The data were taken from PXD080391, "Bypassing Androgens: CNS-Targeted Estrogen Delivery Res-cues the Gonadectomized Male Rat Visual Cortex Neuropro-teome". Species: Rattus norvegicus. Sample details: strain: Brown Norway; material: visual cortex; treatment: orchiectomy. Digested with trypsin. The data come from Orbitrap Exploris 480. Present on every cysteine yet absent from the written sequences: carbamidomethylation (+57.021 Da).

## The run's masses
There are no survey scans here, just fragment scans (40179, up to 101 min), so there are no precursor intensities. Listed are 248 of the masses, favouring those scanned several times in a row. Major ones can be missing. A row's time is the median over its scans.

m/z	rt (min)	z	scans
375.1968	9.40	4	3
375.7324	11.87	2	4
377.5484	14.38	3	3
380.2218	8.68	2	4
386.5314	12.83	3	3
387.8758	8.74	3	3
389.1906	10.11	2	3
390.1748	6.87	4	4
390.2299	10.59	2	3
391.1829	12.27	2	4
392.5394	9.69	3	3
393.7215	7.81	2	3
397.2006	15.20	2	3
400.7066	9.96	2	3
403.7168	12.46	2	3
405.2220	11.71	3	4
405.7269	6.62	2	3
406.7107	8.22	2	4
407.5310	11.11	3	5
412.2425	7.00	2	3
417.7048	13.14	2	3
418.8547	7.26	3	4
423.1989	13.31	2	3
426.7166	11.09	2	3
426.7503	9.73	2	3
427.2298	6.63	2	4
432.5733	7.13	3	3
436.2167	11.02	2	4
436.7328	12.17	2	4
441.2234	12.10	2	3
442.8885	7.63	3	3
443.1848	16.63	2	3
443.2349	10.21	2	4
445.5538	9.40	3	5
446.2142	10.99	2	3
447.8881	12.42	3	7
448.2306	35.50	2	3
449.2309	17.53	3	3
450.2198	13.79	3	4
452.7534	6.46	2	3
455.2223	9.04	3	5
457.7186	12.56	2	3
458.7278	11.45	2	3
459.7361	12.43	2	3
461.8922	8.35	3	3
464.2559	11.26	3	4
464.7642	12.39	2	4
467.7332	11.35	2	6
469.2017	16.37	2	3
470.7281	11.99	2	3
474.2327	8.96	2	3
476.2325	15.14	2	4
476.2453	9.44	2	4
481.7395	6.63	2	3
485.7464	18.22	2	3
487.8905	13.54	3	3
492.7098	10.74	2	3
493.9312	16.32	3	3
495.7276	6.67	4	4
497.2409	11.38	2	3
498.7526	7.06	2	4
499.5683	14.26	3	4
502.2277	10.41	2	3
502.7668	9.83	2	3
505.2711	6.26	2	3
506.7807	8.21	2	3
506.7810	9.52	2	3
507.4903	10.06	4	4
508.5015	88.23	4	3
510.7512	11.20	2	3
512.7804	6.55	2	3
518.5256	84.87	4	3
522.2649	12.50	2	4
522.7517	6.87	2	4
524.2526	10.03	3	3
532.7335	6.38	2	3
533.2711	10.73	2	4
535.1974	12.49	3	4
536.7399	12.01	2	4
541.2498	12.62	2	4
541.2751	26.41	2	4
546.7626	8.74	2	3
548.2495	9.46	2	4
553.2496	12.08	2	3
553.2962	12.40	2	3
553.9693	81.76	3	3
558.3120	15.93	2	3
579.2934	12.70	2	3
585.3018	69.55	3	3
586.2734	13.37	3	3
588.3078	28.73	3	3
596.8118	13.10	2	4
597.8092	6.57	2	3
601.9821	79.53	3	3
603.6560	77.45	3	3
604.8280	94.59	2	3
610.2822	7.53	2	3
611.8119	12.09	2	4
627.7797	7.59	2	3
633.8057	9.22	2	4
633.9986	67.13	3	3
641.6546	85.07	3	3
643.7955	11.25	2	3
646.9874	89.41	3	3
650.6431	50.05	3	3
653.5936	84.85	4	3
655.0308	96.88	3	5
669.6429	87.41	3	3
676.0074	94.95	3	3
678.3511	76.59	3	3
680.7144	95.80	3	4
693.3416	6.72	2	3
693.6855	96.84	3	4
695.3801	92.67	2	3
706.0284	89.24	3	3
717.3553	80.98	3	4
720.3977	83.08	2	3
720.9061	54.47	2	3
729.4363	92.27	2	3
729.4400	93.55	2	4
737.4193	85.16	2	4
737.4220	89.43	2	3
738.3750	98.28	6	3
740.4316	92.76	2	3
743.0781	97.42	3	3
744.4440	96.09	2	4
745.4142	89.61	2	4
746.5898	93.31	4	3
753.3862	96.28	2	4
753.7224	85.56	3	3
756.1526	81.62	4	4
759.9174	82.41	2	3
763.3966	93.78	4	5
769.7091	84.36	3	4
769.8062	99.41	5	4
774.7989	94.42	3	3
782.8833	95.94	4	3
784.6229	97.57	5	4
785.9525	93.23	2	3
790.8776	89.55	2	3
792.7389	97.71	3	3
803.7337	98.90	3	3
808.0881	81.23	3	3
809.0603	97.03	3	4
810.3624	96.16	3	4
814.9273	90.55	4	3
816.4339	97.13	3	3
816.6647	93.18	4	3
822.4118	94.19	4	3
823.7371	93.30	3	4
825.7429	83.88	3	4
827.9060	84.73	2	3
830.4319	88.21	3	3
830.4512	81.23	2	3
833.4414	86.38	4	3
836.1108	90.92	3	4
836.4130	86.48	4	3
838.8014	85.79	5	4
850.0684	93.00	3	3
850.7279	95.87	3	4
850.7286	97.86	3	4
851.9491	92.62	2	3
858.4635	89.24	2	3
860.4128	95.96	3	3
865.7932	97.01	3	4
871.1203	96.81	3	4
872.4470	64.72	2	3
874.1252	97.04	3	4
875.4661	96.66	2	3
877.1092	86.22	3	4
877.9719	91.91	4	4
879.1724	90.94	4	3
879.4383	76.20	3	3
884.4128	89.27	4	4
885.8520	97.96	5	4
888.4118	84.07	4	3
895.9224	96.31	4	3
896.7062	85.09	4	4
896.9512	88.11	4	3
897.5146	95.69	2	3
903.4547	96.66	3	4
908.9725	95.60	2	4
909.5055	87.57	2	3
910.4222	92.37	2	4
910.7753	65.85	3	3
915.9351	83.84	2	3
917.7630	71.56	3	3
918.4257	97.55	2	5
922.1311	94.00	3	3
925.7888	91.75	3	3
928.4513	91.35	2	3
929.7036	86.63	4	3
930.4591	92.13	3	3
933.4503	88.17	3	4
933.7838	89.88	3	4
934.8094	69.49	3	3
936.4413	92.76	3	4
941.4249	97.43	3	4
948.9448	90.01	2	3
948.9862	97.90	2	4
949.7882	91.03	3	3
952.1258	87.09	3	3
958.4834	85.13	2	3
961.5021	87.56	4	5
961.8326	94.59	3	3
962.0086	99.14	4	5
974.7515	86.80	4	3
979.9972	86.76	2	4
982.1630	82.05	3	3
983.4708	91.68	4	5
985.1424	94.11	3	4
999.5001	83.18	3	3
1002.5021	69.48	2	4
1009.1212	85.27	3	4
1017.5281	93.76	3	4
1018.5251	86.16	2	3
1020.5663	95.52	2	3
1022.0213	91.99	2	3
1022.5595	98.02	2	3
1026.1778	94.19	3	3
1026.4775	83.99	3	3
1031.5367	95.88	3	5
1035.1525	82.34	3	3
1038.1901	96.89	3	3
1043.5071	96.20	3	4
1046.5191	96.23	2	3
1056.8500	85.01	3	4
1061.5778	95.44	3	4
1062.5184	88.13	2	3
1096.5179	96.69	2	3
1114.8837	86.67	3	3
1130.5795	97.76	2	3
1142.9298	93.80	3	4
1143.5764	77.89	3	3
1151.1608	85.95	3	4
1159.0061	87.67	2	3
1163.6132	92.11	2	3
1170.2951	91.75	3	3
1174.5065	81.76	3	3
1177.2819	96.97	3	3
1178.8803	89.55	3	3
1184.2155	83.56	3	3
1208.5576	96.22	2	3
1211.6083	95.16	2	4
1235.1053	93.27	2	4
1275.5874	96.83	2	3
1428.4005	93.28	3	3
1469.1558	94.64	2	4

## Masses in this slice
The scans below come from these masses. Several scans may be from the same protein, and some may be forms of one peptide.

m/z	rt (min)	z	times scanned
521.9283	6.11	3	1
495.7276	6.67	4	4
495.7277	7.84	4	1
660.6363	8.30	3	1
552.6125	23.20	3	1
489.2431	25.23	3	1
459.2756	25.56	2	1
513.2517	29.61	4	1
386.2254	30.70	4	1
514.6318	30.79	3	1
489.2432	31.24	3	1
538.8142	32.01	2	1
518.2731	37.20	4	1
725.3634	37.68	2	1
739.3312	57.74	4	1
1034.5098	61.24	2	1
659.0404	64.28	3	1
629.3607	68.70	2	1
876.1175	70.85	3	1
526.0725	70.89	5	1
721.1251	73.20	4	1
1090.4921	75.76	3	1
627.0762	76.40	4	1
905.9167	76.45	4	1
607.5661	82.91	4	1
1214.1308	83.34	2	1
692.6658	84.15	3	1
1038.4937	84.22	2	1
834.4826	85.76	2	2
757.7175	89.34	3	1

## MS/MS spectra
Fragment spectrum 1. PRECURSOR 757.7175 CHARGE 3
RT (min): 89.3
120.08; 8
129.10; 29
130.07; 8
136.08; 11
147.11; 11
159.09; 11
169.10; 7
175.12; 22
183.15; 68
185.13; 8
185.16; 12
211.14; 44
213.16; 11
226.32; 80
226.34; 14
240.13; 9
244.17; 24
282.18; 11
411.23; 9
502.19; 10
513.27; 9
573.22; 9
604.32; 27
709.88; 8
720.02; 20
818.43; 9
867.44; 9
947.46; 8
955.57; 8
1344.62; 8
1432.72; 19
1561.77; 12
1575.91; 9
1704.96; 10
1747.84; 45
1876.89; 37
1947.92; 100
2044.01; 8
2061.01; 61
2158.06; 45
Likeliest peptide: IPLAEWESRIEEVDAQMVR
How sure: 99%
Alternative assignments: none in contention
Peak labels: 1947.92 is y16; 183.15 is a2; 2061.01 is y17; 1747.84 is y14; 2158.06 is y18; 211.14 is b2; 1876.89 is y15; 604.32 is y5; 175.12 is y1; 720.02 is y18+++; 1432.72 is y12; 1561.77 is y13; 159.09 is W immonium; 282.18 is int PLA; 818.43 is y7; 411.23 is int PLAE; 185.13 is int LA; 947.46 is y8

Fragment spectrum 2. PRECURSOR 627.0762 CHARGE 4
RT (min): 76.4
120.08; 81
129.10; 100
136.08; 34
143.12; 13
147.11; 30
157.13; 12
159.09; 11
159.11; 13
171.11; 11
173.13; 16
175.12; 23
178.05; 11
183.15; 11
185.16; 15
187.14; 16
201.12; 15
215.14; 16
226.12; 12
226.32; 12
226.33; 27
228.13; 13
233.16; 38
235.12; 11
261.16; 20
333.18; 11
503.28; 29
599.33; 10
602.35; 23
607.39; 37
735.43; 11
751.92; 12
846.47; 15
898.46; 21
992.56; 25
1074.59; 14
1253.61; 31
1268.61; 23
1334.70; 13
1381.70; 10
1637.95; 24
Likeliest peptide: QMKNDMAALTAAGKEVMIVGIGEK
How sure: 90%
Alternative assignments: none in contention
Peak labels: 129.10 is y1-H2O; 147.11 is y1; 503.28 is y5; 602.35 is y6; 846.47 is y8; 1074.59 is y10; 751.92 is y15++; 333.18 is y3

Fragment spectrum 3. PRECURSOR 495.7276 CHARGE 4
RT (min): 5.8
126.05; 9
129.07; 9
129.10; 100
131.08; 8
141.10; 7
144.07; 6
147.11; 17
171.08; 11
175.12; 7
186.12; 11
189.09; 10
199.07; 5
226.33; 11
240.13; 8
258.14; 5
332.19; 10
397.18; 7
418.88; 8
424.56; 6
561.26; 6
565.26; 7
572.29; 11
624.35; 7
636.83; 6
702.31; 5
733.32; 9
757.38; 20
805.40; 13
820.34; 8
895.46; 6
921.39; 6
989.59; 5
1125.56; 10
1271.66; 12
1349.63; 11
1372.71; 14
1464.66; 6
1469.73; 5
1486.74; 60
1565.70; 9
Likeliest peptide: QSAGATN[Deamidated]GKDKTSGDNDGQK
How sure: 95%
Alternative assignments: none in contention
Peak labels: 129.10 is y1-H2O; 147.11 is y1; 1349.63 is y13; 332.19 is y3; 1565.70 is y15; 820.34 is y8; 397.18 is b5-H2O; 565.26 is y17+++; 561.26 is y5; 921.39 is y9; 1464.66 is y14; 199.07 is b2-NH3; 258.14 is y2-NH3

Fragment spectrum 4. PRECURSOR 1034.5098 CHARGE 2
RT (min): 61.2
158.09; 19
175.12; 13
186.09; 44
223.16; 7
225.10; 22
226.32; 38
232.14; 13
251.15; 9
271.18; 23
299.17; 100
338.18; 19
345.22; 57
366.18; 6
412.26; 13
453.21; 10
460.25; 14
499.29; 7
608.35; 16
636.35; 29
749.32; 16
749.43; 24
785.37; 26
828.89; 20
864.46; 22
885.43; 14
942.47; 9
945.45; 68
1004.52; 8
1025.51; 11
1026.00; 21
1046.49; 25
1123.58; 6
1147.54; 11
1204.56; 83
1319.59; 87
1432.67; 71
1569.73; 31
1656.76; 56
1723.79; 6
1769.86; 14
Likeliest peptide: NALISHLDGTTPVCEDIGR
How sure: 99%
Alternative assignments: none in contention
Peak labels: 299.17 is b3; 1319.59 is y12; 1204.56 is y11; 1432.67 is y13; 945.45 is y8; 345.22 is y3; 1656.76 is y15; 186.09 is b2; 1569.73 is y14; 636.35 is b6; 785.37 is y14++; 1046.49 is y9; 749.43 is b7; 271.18 is a3; 225.10 is int SH; 864.46 is b8; 1026.00 is precursor-NH3++; 828.89 is y15++; 158.09 is a2; 338.18 is int ISH; 749.32 is y6; 608.35 is a6; 460.25 is y4; 885.43 is y16++; 1769.86 is y16; 232.14 is y2; 412.26 is b4; 175.12 is y1; 1025.51 is precursor-H2O++; 1147.54 is y10; 453.21 is int SHLD; 251.15 is int HL; 1004.52 is b10-H2O; 499.29 is b5; 223.16 is int HL-CO; 1123.58 is b11; 366.18 is int HLD; 1723.79 is b16

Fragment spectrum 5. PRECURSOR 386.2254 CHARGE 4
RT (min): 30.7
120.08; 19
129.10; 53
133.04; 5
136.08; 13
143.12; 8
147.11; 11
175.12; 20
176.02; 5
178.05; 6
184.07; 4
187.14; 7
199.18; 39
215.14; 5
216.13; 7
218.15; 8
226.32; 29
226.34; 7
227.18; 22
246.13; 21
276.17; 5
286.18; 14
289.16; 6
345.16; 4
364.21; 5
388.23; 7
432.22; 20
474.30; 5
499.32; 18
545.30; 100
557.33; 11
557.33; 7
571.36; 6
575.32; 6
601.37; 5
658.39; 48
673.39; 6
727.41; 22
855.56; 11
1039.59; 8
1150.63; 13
Likeliest peptide: VFKQPSKPEIVNR
How sure: 90%
Alternative assignments: none in contention
Peak labels: 727.41 is y6; 175.12 is y1; 120.08 is F immonium; 1150.63 is y10-NH3; 1039.59 is y9; 388.23 is y3; 575.32 is y10-H2O++; 289.16 is y2; 364.21 is y6++

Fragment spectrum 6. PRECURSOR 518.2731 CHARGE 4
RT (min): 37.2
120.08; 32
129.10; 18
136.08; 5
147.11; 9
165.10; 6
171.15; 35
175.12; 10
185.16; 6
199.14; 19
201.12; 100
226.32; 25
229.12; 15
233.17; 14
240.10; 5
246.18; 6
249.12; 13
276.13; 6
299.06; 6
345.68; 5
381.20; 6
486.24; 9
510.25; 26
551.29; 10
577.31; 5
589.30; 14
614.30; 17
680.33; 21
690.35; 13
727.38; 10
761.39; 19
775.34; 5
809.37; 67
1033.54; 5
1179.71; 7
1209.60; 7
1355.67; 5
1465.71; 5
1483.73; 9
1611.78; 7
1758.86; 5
Likeliest peptide: VVIFQQEQENKIQSHSR
How sure: 99%
Alternative assignments: none in contention
Peak labels: 171.15 is a2; 120.08 is F immonium; 199.14 is b2; 614.30 is y5; 727.38 is y6; 175.12 is y1; 1483.73 is y12; 486.24 is y4; 1611.78 is y13; 1209.60 is y10-NH3; 381.20 is y3-H2O; 1355.67 is y11; 1758.86 is y14; 1465.71 is y12-H2O

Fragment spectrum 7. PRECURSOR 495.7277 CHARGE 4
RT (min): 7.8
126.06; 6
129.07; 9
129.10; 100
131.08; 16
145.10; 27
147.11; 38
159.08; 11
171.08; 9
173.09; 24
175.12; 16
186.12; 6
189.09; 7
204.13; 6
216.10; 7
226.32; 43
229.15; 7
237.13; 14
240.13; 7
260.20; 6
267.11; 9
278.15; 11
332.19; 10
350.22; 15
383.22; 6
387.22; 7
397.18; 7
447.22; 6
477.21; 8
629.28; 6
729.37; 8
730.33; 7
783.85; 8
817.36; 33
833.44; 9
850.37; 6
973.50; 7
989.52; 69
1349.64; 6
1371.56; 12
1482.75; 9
Same precursor as scan 3, but 2 min later. Recurring here: scan 3's y1, y3 and y13.
Likeliest peptide: QSAGATN[Deamidated]GKDKTSGDNDGQK
How sure: 70%
Alternative assignments: QSAGATNGKDKTSGDN[Deamidated]DGQK [15%]
Peak labels under the best match: 129.10 is y1-H2O; 147.11 is y1; 332.19 is y3; 397.18 is b5-H2O; 216.10 is b2; 1349.64 is y13; 447.22 is y4

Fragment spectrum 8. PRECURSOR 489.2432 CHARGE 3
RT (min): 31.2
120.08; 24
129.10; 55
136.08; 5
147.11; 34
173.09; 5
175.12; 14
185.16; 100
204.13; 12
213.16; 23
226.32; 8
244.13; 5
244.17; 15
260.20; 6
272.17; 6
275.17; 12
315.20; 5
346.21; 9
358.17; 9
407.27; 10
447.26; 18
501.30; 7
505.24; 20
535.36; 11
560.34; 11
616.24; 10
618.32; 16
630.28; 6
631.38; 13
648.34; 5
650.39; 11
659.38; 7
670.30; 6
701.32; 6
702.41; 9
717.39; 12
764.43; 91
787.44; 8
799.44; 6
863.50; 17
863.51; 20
Likeliest peptide: QM[Oxidation]KNDMAALTAAGK
How sure: 70%
Alternative assignments: QMKNDM[Oxidation]AALTAAGK [30%]
The doubt is over which residue is modified.
Peak labels under the best match: 129.10 is y1-H2O; 147.11 is y1; 447.26 is y5; 631.38 is y7; 204.13 is y2; 275.17 is y3; 560.34 is y6; 616.24 is b5-NH3; 346.21 is y4; 702.41 is y8
Probable second peptide in the scan: LVNDKFIK (2+, m/z 488.79): 213.16 is b2; 260.20 is y2; 407.27 is y3; 535.36 is y4; 650.39 is y5; 717.39 is b6; 764.43 is y6; 863.50 is y7

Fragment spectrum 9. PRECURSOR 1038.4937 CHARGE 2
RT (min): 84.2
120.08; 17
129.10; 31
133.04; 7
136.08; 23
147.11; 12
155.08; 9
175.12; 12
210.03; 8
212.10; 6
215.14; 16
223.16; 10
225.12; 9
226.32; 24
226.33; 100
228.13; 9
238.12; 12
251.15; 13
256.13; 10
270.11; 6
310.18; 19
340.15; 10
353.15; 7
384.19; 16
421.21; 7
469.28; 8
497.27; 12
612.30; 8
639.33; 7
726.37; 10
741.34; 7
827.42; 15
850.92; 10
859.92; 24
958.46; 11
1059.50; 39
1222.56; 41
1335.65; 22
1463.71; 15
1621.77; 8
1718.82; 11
Likeliest peptide: EIDPGTQLYTMTSSLEYK
How sure: 99%
Alternative assignments: none in contention
Peak labels: 1222.56 is y10; 1059.50 is y9; 129.10 is y1-H2O; 859.92 is y15++; 136.08 is Y immonium; 1335.65 is y11; 310.18 is y2; 384.19 is int PGTQ; 215.14 is a2; 1463.71 is y12; 827.42 is y7; 147.11 is y1; 497.27 is int PGTQL; 238.12 is int PGT-H2O; 958.46 is y8; 1718.82 is y15; 340.15 is b3-H2O; 726.37 is y6; 256.13 is int PGT; 850.92 is y15-H2O++; 155.08 is int PG; 225.12 is b2-H2O; 1621.77 is y14; 421.21 is y3-H2O; 639.33 is y5; 741.34 is b7; 270.11 is int DPG

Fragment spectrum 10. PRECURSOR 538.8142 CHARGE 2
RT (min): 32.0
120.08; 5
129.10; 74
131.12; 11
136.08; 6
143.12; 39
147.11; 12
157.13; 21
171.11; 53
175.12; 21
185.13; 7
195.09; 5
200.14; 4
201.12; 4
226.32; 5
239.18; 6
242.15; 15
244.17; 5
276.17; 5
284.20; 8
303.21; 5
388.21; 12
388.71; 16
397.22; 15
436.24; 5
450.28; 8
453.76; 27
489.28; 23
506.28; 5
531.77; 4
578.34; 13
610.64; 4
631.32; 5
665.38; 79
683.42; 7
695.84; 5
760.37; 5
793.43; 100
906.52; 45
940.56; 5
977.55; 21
Likeliest peptide: VAIQSQFRK
How sure: 99%
Alternative assignments: none in contention
Peak labels: 793.43 is y6; 665.38 is y5; 129.10 is y1-H2O; 171.11 is b2; 906.52 is y7; 143.12 is a2; 453.76 is y7++; 489.28 is y8++; 157.13 is int AI-CO; 977.55 is y8; 388.71 is y6-NH3++; 397.22 is y6++; 242.15 is int IQ; 578.34 is y4; 147.11 is y1; 388.21 is y6-H2O++; 284.20 is b3; 450.28 is y3; 185.13 is int AI; 120.08 is F immonium; 303.21 is y2

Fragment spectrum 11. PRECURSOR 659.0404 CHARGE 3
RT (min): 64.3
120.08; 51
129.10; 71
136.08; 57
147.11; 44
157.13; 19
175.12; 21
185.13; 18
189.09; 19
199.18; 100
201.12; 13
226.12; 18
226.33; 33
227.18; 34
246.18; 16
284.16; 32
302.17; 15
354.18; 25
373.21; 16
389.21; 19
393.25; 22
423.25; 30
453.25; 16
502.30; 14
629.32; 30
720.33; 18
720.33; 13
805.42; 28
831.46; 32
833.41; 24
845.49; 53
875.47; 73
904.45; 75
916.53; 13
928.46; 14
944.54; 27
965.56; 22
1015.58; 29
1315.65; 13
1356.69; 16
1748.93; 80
Likeliest peptide: ILPSYRDTIAPQQVFVK
How sure: 90%
Alternative assignments: none in contention
Peak labels: 199.18 is a2; 1748.93 is y15; 129.10 is y1-H2O; 136.08 is Y immonium; 845.49 is y7; 120.08 is F immonium; 147.11 is y1; 227.18 is b2; 423.25 is y7++; 354.18 is int PQQ; 393.25 is y3; 453.25 is int PQQV; 246.18 is y2; 720.33 is int PSYRDT; 916.53 is y8

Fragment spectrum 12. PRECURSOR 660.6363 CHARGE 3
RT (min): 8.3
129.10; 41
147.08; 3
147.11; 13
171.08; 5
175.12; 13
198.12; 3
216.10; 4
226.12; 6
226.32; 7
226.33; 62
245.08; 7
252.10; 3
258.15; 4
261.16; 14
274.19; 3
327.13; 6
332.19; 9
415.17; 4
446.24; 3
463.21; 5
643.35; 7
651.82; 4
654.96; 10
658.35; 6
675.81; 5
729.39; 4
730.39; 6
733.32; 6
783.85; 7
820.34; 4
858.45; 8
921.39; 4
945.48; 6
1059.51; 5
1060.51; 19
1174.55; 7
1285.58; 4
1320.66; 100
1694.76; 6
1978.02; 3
Same neutral mass as scan 3, in a different charge state, but 3 min later. Recurring here: that scan's y1, y3, y8 and y9.
Likeliest peptide: QSAGATN[Deamidated]GKDKTSGDNDGQK
How sure: 90%
Alternative assignments: none in contention
Peak labels: 129.10 is y1-H2O; 147.11 is y1; 654.96 is precursor-NH3+++; 332.19 is y3; 327.13 is b4-NH3; 1059.51 is b11; 258.15 is y2-NH3; 820.34 is y8; 216.10 is b2; 921.39 is y9

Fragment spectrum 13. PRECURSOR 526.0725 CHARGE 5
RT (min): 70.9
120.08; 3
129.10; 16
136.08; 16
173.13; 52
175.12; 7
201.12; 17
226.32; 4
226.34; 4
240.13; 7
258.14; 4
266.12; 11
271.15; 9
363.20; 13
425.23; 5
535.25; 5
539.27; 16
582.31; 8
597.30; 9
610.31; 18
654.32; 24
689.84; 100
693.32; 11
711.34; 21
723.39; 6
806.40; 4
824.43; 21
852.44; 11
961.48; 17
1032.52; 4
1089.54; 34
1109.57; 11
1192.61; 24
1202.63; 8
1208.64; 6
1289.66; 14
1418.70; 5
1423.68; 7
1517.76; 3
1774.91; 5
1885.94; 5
Likeliest peptide: NRPGNALEKEVESIGAHLNAYSTR
How sure: 98%
Alternative assignments: none in contention
Peak labels: 173.13 is int SI-CO; 1089.54 is y10; 711.34 is y6; 824.43 is y7; 610.31 is b6; 201.12 is int SI; 961.48 is y8; 136.08 is Y immonium; 539.27 is b5; 1289.66 is y12; 363.20 is y3; 1109.57 is b10; 266.12 is int GAH; 852.44 is b8; 271.15 is b2; 597.30 is y5; 582.31 is a6; 1202.63 is y11; 175.12 is y1; 240.13 is int EK-H2O; 1208.64 is b11; 723.39 is b7; 425.23 is b4; 1774.91 is y16; 1418.70 is y13; 1885.94 is y17-H2O; 1032.52 is y9; 258.14 is int EK; 1517.76 is y14

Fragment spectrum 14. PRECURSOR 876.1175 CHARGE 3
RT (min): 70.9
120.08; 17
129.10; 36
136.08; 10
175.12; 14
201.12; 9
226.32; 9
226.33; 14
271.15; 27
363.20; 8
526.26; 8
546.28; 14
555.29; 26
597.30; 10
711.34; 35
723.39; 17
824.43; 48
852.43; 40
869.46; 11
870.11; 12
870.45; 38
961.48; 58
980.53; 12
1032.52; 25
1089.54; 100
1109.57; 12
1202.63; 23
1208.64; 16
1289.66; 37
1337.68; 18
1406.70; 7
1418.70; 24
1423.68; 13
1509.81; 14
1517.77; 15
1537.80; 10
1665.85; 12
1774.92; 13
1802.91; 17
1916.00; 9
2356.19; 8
Same neutral mass as scan 13, at another charge and at about the same time. The peaks in common include scan 13's y8, y9, y10, y11, y12, y13, y14 and y16.
Likeliest peptide: NRPGNALEKEVESIGAHLNAYSTR
How sure: 99%
Alternative assignments: none in contention
Peak labels: 1089.54 is y10; 961.48 is y8; 824.43 is y7; 852.43 is b8; 870.45 is precursor-NH3+++; 1289.66 is y12; 711.34 is y6; 271.15 is b2; 555.29 is b10++; 1032.52 is y9; 1418.70 is y13; 1202.63 is y11; 1337.68 is b12; 723.39 is b7; 1802.91 is b17; 1208.64 is b11; 1517.77 is y14; 175.12 is y1; 546.28 is b10-H2O++; 1509.81 is a14; 1774.92 is y16; 980.53 is b9; 1665.85 is b16; 1109.57 is b10; 870.11 is precursor-H2O+++; 1537.80 is b14; 136.08 is Y immonium; 597.30 is y5; 1916.00 is b18; 201.12 is int SI; 2356.19 is y22; 526.26 is y4; 363.20 is y3; 1406.70 is b13-H2O

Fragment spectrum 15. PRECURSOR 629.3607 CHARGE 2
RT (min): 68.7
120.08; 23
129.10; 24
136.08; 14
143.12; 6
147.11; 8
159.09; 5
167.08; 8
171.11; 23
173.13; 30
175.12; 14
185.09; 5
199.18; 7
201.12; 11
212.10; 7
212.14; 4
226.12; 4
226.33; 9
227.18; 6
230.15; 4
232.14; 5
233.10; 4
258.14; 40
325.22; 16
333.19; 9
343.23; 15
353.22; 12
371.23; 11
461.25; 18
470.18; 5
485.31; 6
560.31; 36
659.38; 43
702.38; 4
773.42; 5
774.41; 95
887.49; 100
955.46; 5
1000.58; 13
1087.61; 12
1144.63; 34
Likeliest peptide: IGSILDVVQTGR
How sure: 99%
Alternative assignments: none in contention
Peak labels: 887.49 is y8; 774.41 is y7; 659.38 is y6; 258.14 is b3; 560.31 is y5; 1144.63 is y11; 173.13 is int SI-CO; 171.11 is b2; 461.25 is y4; 343.23 is a4; 175.12 is y1; 1000.58 is y9; 1087.61 is y10; 353.22 is b4-H2O; 201.12 is int SI; 371.23 is b4; 333.19 is y3; 199.18 is int IL-CO; 143.12 is a2; 227.18 is int IL; 232.14 is y2; 230.15 is a3

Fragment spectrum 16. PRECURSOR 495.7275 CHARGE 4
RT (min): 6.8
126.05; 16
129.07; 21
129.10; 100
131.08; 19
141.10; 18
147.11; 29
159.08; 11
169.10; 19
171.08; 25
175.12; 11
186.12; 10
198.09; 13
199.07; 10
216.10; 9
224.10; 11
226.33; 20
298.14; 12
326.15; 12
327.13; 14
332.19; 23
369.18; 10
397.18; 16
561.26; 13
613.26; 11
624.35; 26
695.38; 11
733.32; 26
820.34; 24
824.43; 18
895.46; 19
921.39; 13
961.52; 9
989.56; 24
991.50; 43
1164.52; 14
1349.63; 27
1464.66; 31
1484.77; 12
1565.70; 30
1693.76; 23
Same precursor as scan 3. Shared peaks include scan 3's y1, y3, y5, y8, y9, y13, y14 and y15.
Likeliest peptide: QSAGATN[Deamidated]GKDKTSGDNDGQK
How sure: 90%
Alternative assignments: none in contention
Peak labels: 129.10 is y1-H2O; 1464.66 is y14; 1565.70 is y15; 147.11 is y1; 1349.63 is y13; 820.34 is y8; 1693.76 is y17; 332.19 is y3; 129.07 is int AG; 131.08 is int SA-CO; 397.18 is b5-H2O; 1164.52 is y11; 327.13 is b4-NH3; 198.09 is b2-H2O; 561.26 is y5; 921.39 is y9; 326.15 is b4-H2O; 613.26 is b7-H2O; 159.08 is int SA; 186.12 is int GK; 199.07 is b2-NH3; 216.10 is b2

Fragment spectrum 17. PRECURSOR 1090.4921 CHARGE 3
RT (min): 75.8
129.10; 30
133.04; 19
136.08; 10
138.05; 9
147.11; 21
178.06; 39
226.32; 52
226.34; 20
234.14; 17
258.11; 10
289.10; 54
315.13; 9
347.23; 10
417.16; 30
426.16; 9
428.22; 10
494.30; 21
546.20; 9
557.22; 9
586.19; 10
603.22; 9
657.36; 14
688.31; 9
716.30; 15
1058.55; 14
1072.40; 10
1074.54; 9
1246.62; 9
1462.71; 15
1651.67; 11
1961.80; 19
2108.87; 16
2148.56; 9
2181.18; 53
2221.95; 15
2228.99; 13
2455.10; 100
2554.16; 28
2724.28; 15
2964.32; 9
Likeliest peptide: CQQEGLVPEGSADDERDHWQQFYFLSK
How sure: 99%
Alternative assignments: none in contention
Peak labels: 2455.10 is y20; 289.10 is b2; 417.16 is b3; 129.10 is y1-H2O; 2554.16 is y21; 494.30 is y4; 147.11 is y1; 133.04 is a1; 234.14 is y2; 2724.28 is y23; 716.30 is b6; 657.36 is y5; 2228.99 is y18; 258.11 is int QE; 586.19 is b5-NH3; 347.23 is y3; 428.22 is int QEGL; 136.08 is Y immonium; 557.22 is int PEGSAD; 688.31 is a6; 603.22 is b5; 1246.62 is y9; 315.13 is int QEG; 546.20 is b4

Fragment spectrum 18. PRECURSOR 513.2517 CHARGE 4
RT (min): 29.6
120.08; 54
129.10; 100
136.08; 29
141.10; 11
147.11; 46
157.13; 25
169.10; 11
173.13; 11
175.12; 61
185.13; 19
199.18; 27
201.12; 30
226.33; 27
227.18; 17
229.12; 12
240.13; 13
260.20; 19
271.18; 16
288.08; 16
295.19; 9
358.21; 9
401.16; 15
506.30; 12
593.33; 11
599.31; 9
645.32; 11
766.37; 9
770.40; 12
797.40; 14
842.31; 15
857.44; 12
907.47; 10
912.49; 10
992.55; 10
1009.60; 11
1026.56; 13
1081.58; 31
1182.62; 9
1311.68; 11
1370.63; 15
Likeliest peptide: EREELIHFSNDSSSSGKK
How sure: 90%
Alternative assignments: none in contention
Peak labels: 129.10 is y1-H2O; 120.08 is F immonium; 147.11 is y1; 1370.63 is b11; 506.30 is y5; 770.40 is b6; 593.33 is y6; 907.47 is b7

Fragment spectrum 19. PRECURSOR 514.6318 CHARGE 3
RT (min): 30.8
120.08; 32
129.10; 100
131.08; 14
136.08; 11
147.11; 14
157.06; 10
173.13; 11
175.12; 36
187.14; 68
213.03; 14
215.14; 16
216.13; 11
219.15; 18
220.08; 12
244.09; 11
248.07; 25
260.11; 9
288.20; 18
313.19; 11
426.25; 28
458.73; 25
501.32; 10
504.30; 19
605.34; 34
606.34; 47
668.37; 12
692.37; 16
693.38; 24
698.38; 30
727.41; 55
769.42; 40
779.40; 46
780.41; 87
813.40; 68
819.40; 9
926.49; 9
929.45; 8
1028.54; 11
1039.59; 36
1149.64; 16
The same neutral mass as scan 5, at another charge and at about the same time. Shared peaks include scan 5's y1, y6 and y9.
Likeliest peptide: VFKQPSKPEIVNR
How sure: 90%
Alternative assignments: none in contention
Peak labels: 727.41 is y6; 175.12 is y1; 1039.59 is y9; 120.08 is F immonium; 219.15 is a2; 1149.64 is y10-H2O; 501.32 is y4

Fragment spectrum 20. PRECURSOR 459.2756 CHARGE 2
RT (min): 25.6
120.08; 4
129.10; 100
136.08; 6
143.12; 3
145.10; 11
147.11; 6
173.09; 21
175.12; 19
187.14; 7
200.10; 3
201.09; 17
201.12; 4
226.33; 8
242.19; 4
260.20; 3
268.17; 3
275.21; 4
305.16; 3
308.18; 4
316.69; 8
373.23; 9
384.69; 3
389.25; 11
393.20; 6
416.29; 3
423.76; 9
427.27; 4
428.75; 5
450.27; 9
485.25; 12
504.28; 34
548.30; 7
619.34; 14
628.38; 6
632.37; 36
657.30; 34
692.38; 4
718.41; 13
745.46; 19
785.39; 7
Likeliest peptide: ATLKDITR
How sure: 99%
Alternative assignments: none in contention
Peak labels: 632.37 is y5; 504.28 is y4; 173.09 is b2; 745.46 is y6; 175.12 is y1; 389.25 is y3; 145.10 is a2; 423.76 is y7++; 373.23 is y6++; 450.27 is precursor-H2O++; 316.69 is y5++; 308.18 is y5-NH3++; 268.17 is b3-H2O

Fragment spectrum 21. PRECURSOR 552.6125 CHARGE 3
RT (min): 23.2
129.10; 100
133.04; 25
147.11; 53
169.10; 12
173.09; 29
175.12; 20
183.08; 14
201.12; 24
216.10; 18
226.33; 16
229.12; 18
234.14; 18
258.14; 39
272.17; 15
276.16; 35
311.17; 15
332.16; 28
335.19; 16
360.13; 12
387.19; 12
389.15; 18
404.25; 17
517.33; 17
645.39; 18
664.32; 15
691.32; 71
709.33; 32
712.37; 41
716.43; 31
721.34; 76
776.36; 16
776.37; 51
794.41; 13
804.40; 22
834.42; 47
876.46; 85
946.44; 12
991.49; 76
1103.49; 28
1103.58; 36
Likeliest peptide: EANKEHLLGSTAEEK
How sure: 90%
Alternative assignments: none in contention
Peak labels: 129.10 is y1-H2O; 721.34 is y7; 691.32 is b6-H2O; 147.11 is y1; 834.42 is y8; 258.14 is y2-H2O; 276.16 is y2; 709.33 is b6; 173.09 is a2; 804.40 is b7-H2O; 664.32 is y6; 183.08 is b2-H2O; 387.19 is y3-H2O
Probable second peptide in the scan: LDCAQLKEK (2+, m/z 552.79): 229.12 is b2; 389.15 is b3; 404.25 is y3; 517.33 is y4; 645.39 is y5; 716.43 is y6; 876.46 is y7; 991.49 is y8

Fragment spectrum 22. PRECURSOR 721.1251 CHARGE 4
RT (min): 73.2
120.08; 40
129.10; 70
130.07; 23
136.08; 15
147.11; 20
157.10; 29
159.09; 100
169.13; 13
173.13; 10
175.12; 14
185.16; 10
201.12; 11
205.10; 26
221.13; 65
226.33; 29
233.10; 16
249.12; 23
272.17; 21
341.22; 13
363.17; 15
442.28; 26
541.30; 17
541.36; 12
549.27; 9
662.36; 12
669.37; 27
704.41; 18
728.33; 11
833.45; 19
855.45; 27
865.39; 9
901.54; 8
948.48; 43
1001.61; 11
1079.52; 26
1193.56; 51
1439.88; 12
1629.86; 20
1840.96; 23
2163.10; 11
Likeliest peptide: FSKGEILQIVNREDPNWWQASHVK
How sure: 90%
Alternative assignments: none in contention
Peak labels: 159.09 is W immonium; 129.10 is y1-H2O; 120.08 is F immonium; 855.45 is y7; 669.37 is y6; 1840.96 is b16; 1629.86 is b14; 147.11 is y1; 341.22 is int QIV; 549.27 is b5
Probable second peptide in the scan: TFNMDEYVGLPR (2+, m/z 721.34): 175.12 is y1; 249.12 is b2; 272.17 is y2; 363.17 is b3; 442.28 is y4; 704.41 is y6; 833.45 is y7; 948.48 is y8; 1079.52 is y9; 1193.56 is y10

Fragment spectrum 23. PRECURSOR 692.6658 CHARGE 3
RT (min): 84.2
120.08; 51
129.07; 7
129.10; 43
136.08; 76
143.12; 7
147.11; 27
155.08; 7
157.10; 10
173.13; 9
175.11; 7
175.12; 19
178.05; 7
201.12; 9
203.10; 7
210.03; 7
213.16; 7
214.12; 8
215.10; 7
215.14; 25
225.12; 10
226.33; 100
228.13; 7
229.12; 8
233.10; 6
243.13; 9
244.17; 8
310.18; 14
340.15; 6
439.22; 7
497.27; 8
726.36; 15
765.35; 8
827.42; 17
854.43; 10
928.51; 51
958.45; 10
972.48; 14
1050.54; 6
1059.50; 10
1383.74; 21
The same neutral mass as scan 9, at another charge and at about the same time. The peaks in common include scan 9's y1, y2, y6, y7, y8 and y9.
Likeliest peptide: EIDPGTQLYTMTSSLEYK
How sure: 99%
Alternative assignments: none in contention
Peak labels: 136.08 is Y immonium; 129.10 is y1-H2O; 147.11 is y1; 215.14 is a2; 827.42 is y7; 726.36 is y6; 310.18 is y2; 225.12 is b2-H2O; 1059.50 is y9; 854.43 is b8; 958.45 is y8; 243.13 is b2; 497.27 is int PGTQL; 439.22 is y3; 340.15 is b3-H2O

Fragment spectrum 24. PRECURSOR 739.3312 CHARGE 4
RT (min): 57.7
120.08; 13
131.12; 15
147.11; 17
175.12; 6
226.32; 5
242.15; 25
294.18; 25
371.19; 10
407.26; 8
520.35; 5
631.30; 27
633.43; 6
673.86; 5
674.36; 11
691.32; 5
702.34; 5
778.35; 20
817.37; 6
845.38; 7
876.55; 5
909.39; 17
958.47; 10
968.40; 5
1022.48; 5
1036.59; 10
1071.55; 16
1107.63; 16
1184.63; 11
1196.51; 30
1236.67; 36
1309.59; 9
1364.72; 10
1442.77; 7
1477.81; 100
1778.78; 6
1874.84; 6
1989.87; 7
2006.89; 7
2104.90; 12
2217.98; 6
Likeliest peptide: TSGDNDGQKKVQEEFDIDMDAPETER
How sure: 60%
Alternative assignments: none in contention
Peak labels: 631.30 is y5; 120.08 is F immonium; 1989.87 is b18-NH3; 2006.89 is b18; 175.12 is y1; 817.37 is y7; 1778.78 is b16; 1874.84 is b17-NH3; 702.34 is y6
Probable second peptide in the scan: LQEACKDILLFK (2+, m/z 739.41): 147.11 is y1; 242.15 is b2; 294.18 is y2; 371.19 is b3; 407.26 is y3; 520.35 is y4; 633.43 is y5; 845.38 is b7; 876.55 is y7; 958.47 is b8; 1036.59 is y8; 1071.55 is b9; 1107.63 is y9; 1184.63 is b10; 1236.67 is y10; 1364.72 is y11

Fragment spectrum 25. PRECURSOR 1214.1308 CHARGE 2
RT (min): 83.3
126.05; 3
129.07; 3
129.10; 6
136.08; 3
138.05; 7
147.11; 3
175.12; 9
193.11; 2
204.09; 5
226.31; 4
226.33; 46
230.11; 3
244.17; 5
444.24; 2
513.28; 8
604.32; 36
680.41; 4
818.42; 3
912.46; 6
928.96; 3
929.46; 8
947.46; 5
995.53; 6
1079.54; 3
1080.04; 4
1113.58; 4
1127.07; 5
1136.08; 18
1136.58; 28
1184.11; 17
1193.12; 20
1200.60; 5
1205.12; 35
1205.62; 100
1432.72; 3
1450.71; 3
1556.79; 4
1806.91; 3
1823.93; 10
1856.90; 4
Relative to scan 1, this peptide measures about 156.12 Da heavier. Recurring here: that scan's y1, y5, y7, y8 and y12.
Likeliest peptide: RIPLAEWESRIEEVDAQMVR
How sure: 90%
Alternative assignments: none in contention
Peak labels: 1205.62 is precursor-NH3++; 604.32 is y5; 1205.12 is precursor-H2O++; 1136.58 is y19++ M+1; 1136.08 is y19++; 1823.93 is b15; 175.12 is y1; 929.46 is y8-H2O; 912.46 is b15++; 995.53 is b8; 947.46 is y8; 1127.07 is b19++; 1080.04 is y18++ M+1; 680.41 is b6; 1806.91 is b15-NH3; 818.42 is y7; 1079.54 is y18++; 1432.72 is y12

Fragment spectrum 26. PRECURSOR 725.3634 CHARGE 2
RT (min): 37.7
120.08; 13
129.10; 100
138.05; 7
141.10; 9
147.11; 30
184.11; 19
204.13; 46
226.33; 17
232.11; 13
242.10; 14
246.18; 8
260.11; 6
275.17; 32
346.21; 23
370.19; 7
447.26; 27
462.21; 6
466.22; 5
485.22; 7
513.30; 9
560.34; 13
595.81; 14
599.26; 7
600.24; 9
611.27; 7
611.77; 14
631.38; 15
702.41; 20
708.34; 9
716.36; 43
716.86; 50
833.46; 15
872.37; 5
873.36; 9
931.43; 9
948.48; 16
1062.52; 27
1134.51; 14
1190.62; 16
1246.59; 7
Likeliest peptide: QMKNDMAALTAAGK
How sure: 99%
Alternative assignments: none in contention
Peak labels: 129.10 is y1-H2O; 716.86 is precursor-NH3++; 204.13 is y2; 716.36 is precursor-H2O++; 275.17 is y3; 147.11 is y1; 1062.52 is y11; 447.26 is y5; 346.21 is y4; 702.41 is y8; 1190.62 is y12; 948.48 is y10; 631.38 is y7; 833.46 is y9; 595.81 is y12++; 242.10 is b2-H2O; 560.34 is y6; 232.11 is a2; 600.24 is b5-NH3; 873.36 is b8-NH3; 370.19 is b3-H2O; 599.26 is b5-H2O; 485.22 is b4-NH3; 1246.59 is b12; 260.11 is b2; 872.37 is b8-H2O

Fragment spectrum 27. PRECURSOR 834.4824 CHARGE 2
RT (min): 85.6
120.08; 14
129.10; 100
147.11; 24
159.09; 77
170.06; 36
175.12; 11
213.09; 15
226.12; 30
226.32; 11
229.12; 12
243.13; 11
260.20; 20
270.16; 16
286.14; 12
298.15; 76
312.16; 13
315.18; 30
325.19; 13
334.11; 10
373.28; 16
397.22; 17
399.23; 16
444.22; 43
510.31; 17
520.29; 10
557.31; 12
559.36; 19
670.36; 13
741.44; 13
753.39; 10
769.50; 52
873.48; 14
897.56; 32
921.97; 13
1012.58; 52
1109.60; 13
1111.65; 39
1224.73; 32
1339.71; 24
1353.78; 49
Likeliest peptide: WKELVDGAPLWLLK
How sure: 99%
Alternative assignments: none in contention
Peak labels: 129.10 is y1-H2O; 159.09 is W immonium; 298.15 is b2-NH3; 1012.58 is y9; 769.50 is y6; 1353.78 is y12; 444.22 is b3; 1111.65 is y10; 897.56 is y8; 1224.73 is y11; 226.12 is int GAP; 315.18 is b2; 147.11 is y1; 260.20 is y2; 559.36 is y4; 397.22 is int PLW; 510.31 is int PLWL; 373.28 is y3; 1109.60 is b10; 741.44 is y13++; 557.31 is b4; 243.13 is int EL; 753.39 is b6-H2O

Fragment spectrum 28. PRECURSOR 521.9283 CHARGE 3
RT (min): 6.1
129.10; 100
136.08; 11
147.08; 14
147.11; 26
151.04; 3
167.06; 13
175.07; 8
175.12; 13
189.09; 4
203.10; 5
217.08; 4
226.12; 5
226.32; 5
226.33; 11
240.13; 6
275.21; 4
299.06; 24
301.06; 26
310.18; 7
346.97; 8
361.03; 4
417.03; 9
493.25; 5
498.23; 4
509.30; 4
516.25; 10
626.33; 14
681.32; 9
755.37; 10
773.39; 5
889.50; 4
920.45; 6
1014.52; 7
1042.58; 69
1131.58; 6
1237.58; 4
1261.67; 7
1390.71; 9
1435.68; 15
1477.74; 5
Likeliest peptide: KPREDEKDGQAYK
How sure: 99%
Alternative assignments: none in contention
Peak labels: 129.10 is y1-H2O; 147.11 is y1; 1435.68 is y12; 147.08 is y2-NH3++; 626.33 is b5; 136.08 is Y immonium; 516.25 is precursor-NH3+++; 755.37 is b6; 681.32 is y6; 310.18 is y2; 920.45 is y8-H2O; 1237.58 is b11-NH3; 498.23 is int PRED

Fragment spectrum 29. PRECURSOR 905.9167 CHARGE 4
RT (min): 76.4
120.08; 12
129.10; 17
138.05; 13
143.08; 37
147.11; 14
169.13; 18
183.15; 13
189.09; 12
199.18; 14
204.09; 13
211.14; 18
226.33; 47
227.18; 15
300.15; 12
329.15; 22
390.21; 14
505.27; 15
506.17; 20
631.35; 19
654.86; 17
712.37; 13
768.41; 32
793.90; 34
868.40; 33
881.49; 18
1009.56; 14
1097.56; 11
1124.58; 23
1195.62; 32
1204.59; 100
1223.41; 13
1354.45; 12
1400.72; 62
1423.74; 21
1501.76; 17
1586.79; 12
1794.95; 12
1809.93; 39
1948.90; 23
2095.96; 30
Likeliest peptide: not identified

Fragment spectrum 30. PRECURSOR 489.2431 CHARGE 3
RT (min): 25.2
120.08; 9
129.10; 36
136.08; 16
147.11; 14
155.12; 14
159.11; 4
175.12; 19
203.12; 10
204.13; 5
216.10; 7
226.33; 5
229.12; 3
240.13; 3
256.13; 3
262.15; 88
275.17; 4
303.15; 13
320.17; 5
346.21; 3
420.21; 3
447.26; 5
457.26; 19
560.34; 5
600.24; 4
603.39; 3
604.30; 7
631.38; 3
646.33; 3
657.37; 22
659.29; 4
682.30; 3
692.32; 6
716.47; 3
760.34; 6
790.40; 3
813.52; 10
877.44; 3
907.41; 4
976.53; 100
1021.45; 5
Against scan 26, the neutral mass is about 16.00 Da heavier. Recurring here: scan 26's y1, y2, y3, y4, y5, y6 and y7.
Likeliest peptide: QMKNDM[Oxidation]AALTAAGK
How sure: 90%
Alternative assignments: none in contention
Peak labels: 129.10 is y1-H2O; 147.11 is y1; 447.26 is y5; 204.13 is y2; 560.34 is y6; 275.17 is y3; 600.24 is b5-NH3; 631.38 is y7; 346.21 is y4
Probable second peptide in the scan: VMSQNFTNCHTK (3+, m/z 489.56): 659.29 is y5; 760.34 is y6; 907.41 is y7; 1021.45 is y8

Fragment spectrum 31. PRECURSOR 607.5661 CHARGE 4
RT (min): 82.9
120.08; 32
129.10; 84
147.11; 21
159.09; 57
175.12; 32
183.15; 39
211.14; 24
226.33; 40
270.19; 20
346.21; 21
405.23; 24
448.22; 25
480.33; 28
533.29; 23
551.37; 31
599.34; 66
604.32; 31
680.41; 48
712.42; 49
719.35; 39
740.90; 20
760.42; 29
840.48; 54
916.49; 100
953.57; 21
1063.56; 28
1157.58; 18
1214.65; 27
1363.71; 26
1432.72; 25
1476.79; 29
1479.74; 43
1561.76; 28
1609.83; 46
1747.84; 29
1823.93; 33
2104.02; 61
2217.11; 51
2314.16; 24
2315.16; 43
The same neutral mass as scan 25, in a different charge state and at about the same time. Shared peaks include that scan's b6, b15, y1, y5 and y12.
Likeliest peptide: RIPLAEWESRIEEVDAQMVR
How sure: 99%
Alternative assignments: none in contention
Peak labels: 159.09 is W immonium; 680.41 is b6; 1609.83 is b13; 719.35 is y6; 1823.93 is b15; 175.12 is y1; 604.32 is y5; 551.37 is b5; 1747.84 is y14; 480.33 is b4; 1561.76 is y13; 1432.72 is y12; 405.23 is y3; 533.29 is y4; 740.90 is b12++; 270.19 is b2

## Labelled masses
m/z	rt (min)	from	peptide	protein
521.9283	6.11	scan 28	KPREDEKDGQAYK	Pals2
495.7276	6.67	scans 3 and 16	QSAGATN[Deamidated]GKDKTSGDNDGQK	Pcp4
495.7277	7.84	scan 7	QSAGATN[Deamidated]GKDKTSGDNDGQK (uncertain)	Pcp4
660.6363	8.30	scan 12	QSAGATN[Deamidated]GKDKTSGDNDGQK	Pcp4
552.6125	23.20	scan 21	EANKEHLLGSTAEEK	Eef1e1
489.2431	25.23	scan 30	QMKNDM[Oxidation]AALTAAGK	Atp5f1c
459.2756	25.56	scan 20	ATLKDITR	Atp5f1c
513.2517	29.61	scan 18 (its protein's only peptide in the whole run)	EREELIHFSNDSSSSGKK	Map4 (rests on one peptide)
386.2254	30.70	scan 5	VFKQPSKPEIVNR	Alcam
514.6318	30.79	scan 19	VFKQPSKPEIVNR	Alcam
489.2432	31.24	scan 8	QM[Oxidation]KNDMAALTAAGK (site uncertain)	Atp5f1c
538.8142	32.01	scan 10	VAIQSQFRK	Pcp4
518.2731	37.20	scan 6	VVIFQQEQENKIQSHSR	Ppp2r2a
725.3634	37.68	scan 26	QMKNDMAALTAAGK	Atp5f1c
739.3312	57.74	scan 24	TSGDNDGQKKVQEEFDIDMDAPETER (uncertain)	Pcp4, if the peptide is right
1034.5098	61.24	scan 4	NALISHLDGTTPVCEDIGR	Uqcrc1
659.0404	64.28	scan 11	ILPSYRDTIAPQQVFVK	Pals2
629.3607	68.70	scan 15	IGSILDVVQTGR	Pals2
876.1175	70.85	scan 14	NRPGNALEKEVESIGAHLNAYSTR	Uqcrc1
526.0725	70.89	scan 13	NRPGNALEKEVESIGAHLNAYSTR	Uqcrc1
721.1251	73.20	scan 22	FSKGEILQIVNREDPNWWQASHVK	Pals2
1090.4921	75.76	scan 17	CQQEGLVPEGSADDERDHWQQFYFLSK	Fbxo2
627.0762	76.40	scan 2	QMKNDMAALTAAGKEVMIVGIGEK	Atp5f1c
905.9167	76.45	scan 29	unknown	-
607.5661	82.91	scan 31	RIPLAEWESRIEEVDAQMVR	Uqcrc1
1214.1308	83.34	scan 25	RIPLAEWESRIEEVDAQMVR	Uqcrc1
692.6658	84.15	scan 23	EIDPGTQLYTMTSSLEYK	Alcam
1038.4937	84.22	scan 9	EIDPGTQLYTMTSSLEYK	Alcam
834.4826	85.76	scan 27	WKELVDGAPLWLLK	Fbxo2
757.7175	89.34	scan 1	IPLAEWESRIEEVDAQMVR	Uqcrc1

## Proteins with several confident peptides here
- Scans 1, 4, 13, 14, 25 and 31: 4 peptides of Cytochrome b-c1 complex subunit 1, mitochondrial (Uqcrc1, Q68FY0). These scans cover residues 103-126, 397-415 and 423-442 of its 480 residues.
- Scans 2, 8, 20, 26 and 30: 3 peptides of ATP synthase F(1) complex subunit gamma, mitochondrial (Atp5f1c, P35435). These scans cover residues 1-8 and 88-111 of its 273 residues.
- Scans 3, 7, 10, 12 and 16: 2 peptides of Calmodulin regulator protein PCP4 (Pcp4, P63055). These scans cover residues 5-24 and 44-52 of its 62 residues. Scan 24 may belong here too.
- Scans 5, 9, 19 and 23: 2 peptides of CD166 antigen (Alcam, O35112). These scans cover residues 130-142 and 191-208 of its 583 residues.
- Scans 11, 15, 22 and 28: 4 peptides of Protein associated with LIN7 2, MAGUK p55 family member (Pals2, B5DFE0). These scans cover residues 231-247, 269-292, 402-414 and 445-456 of its 566 residues.
- Scans 17 and 27: 2 peptides of F-box protein 2 (Fbxo2, A0A8I6A9Y7). These scans cover residues 178-218 of its 393 residues.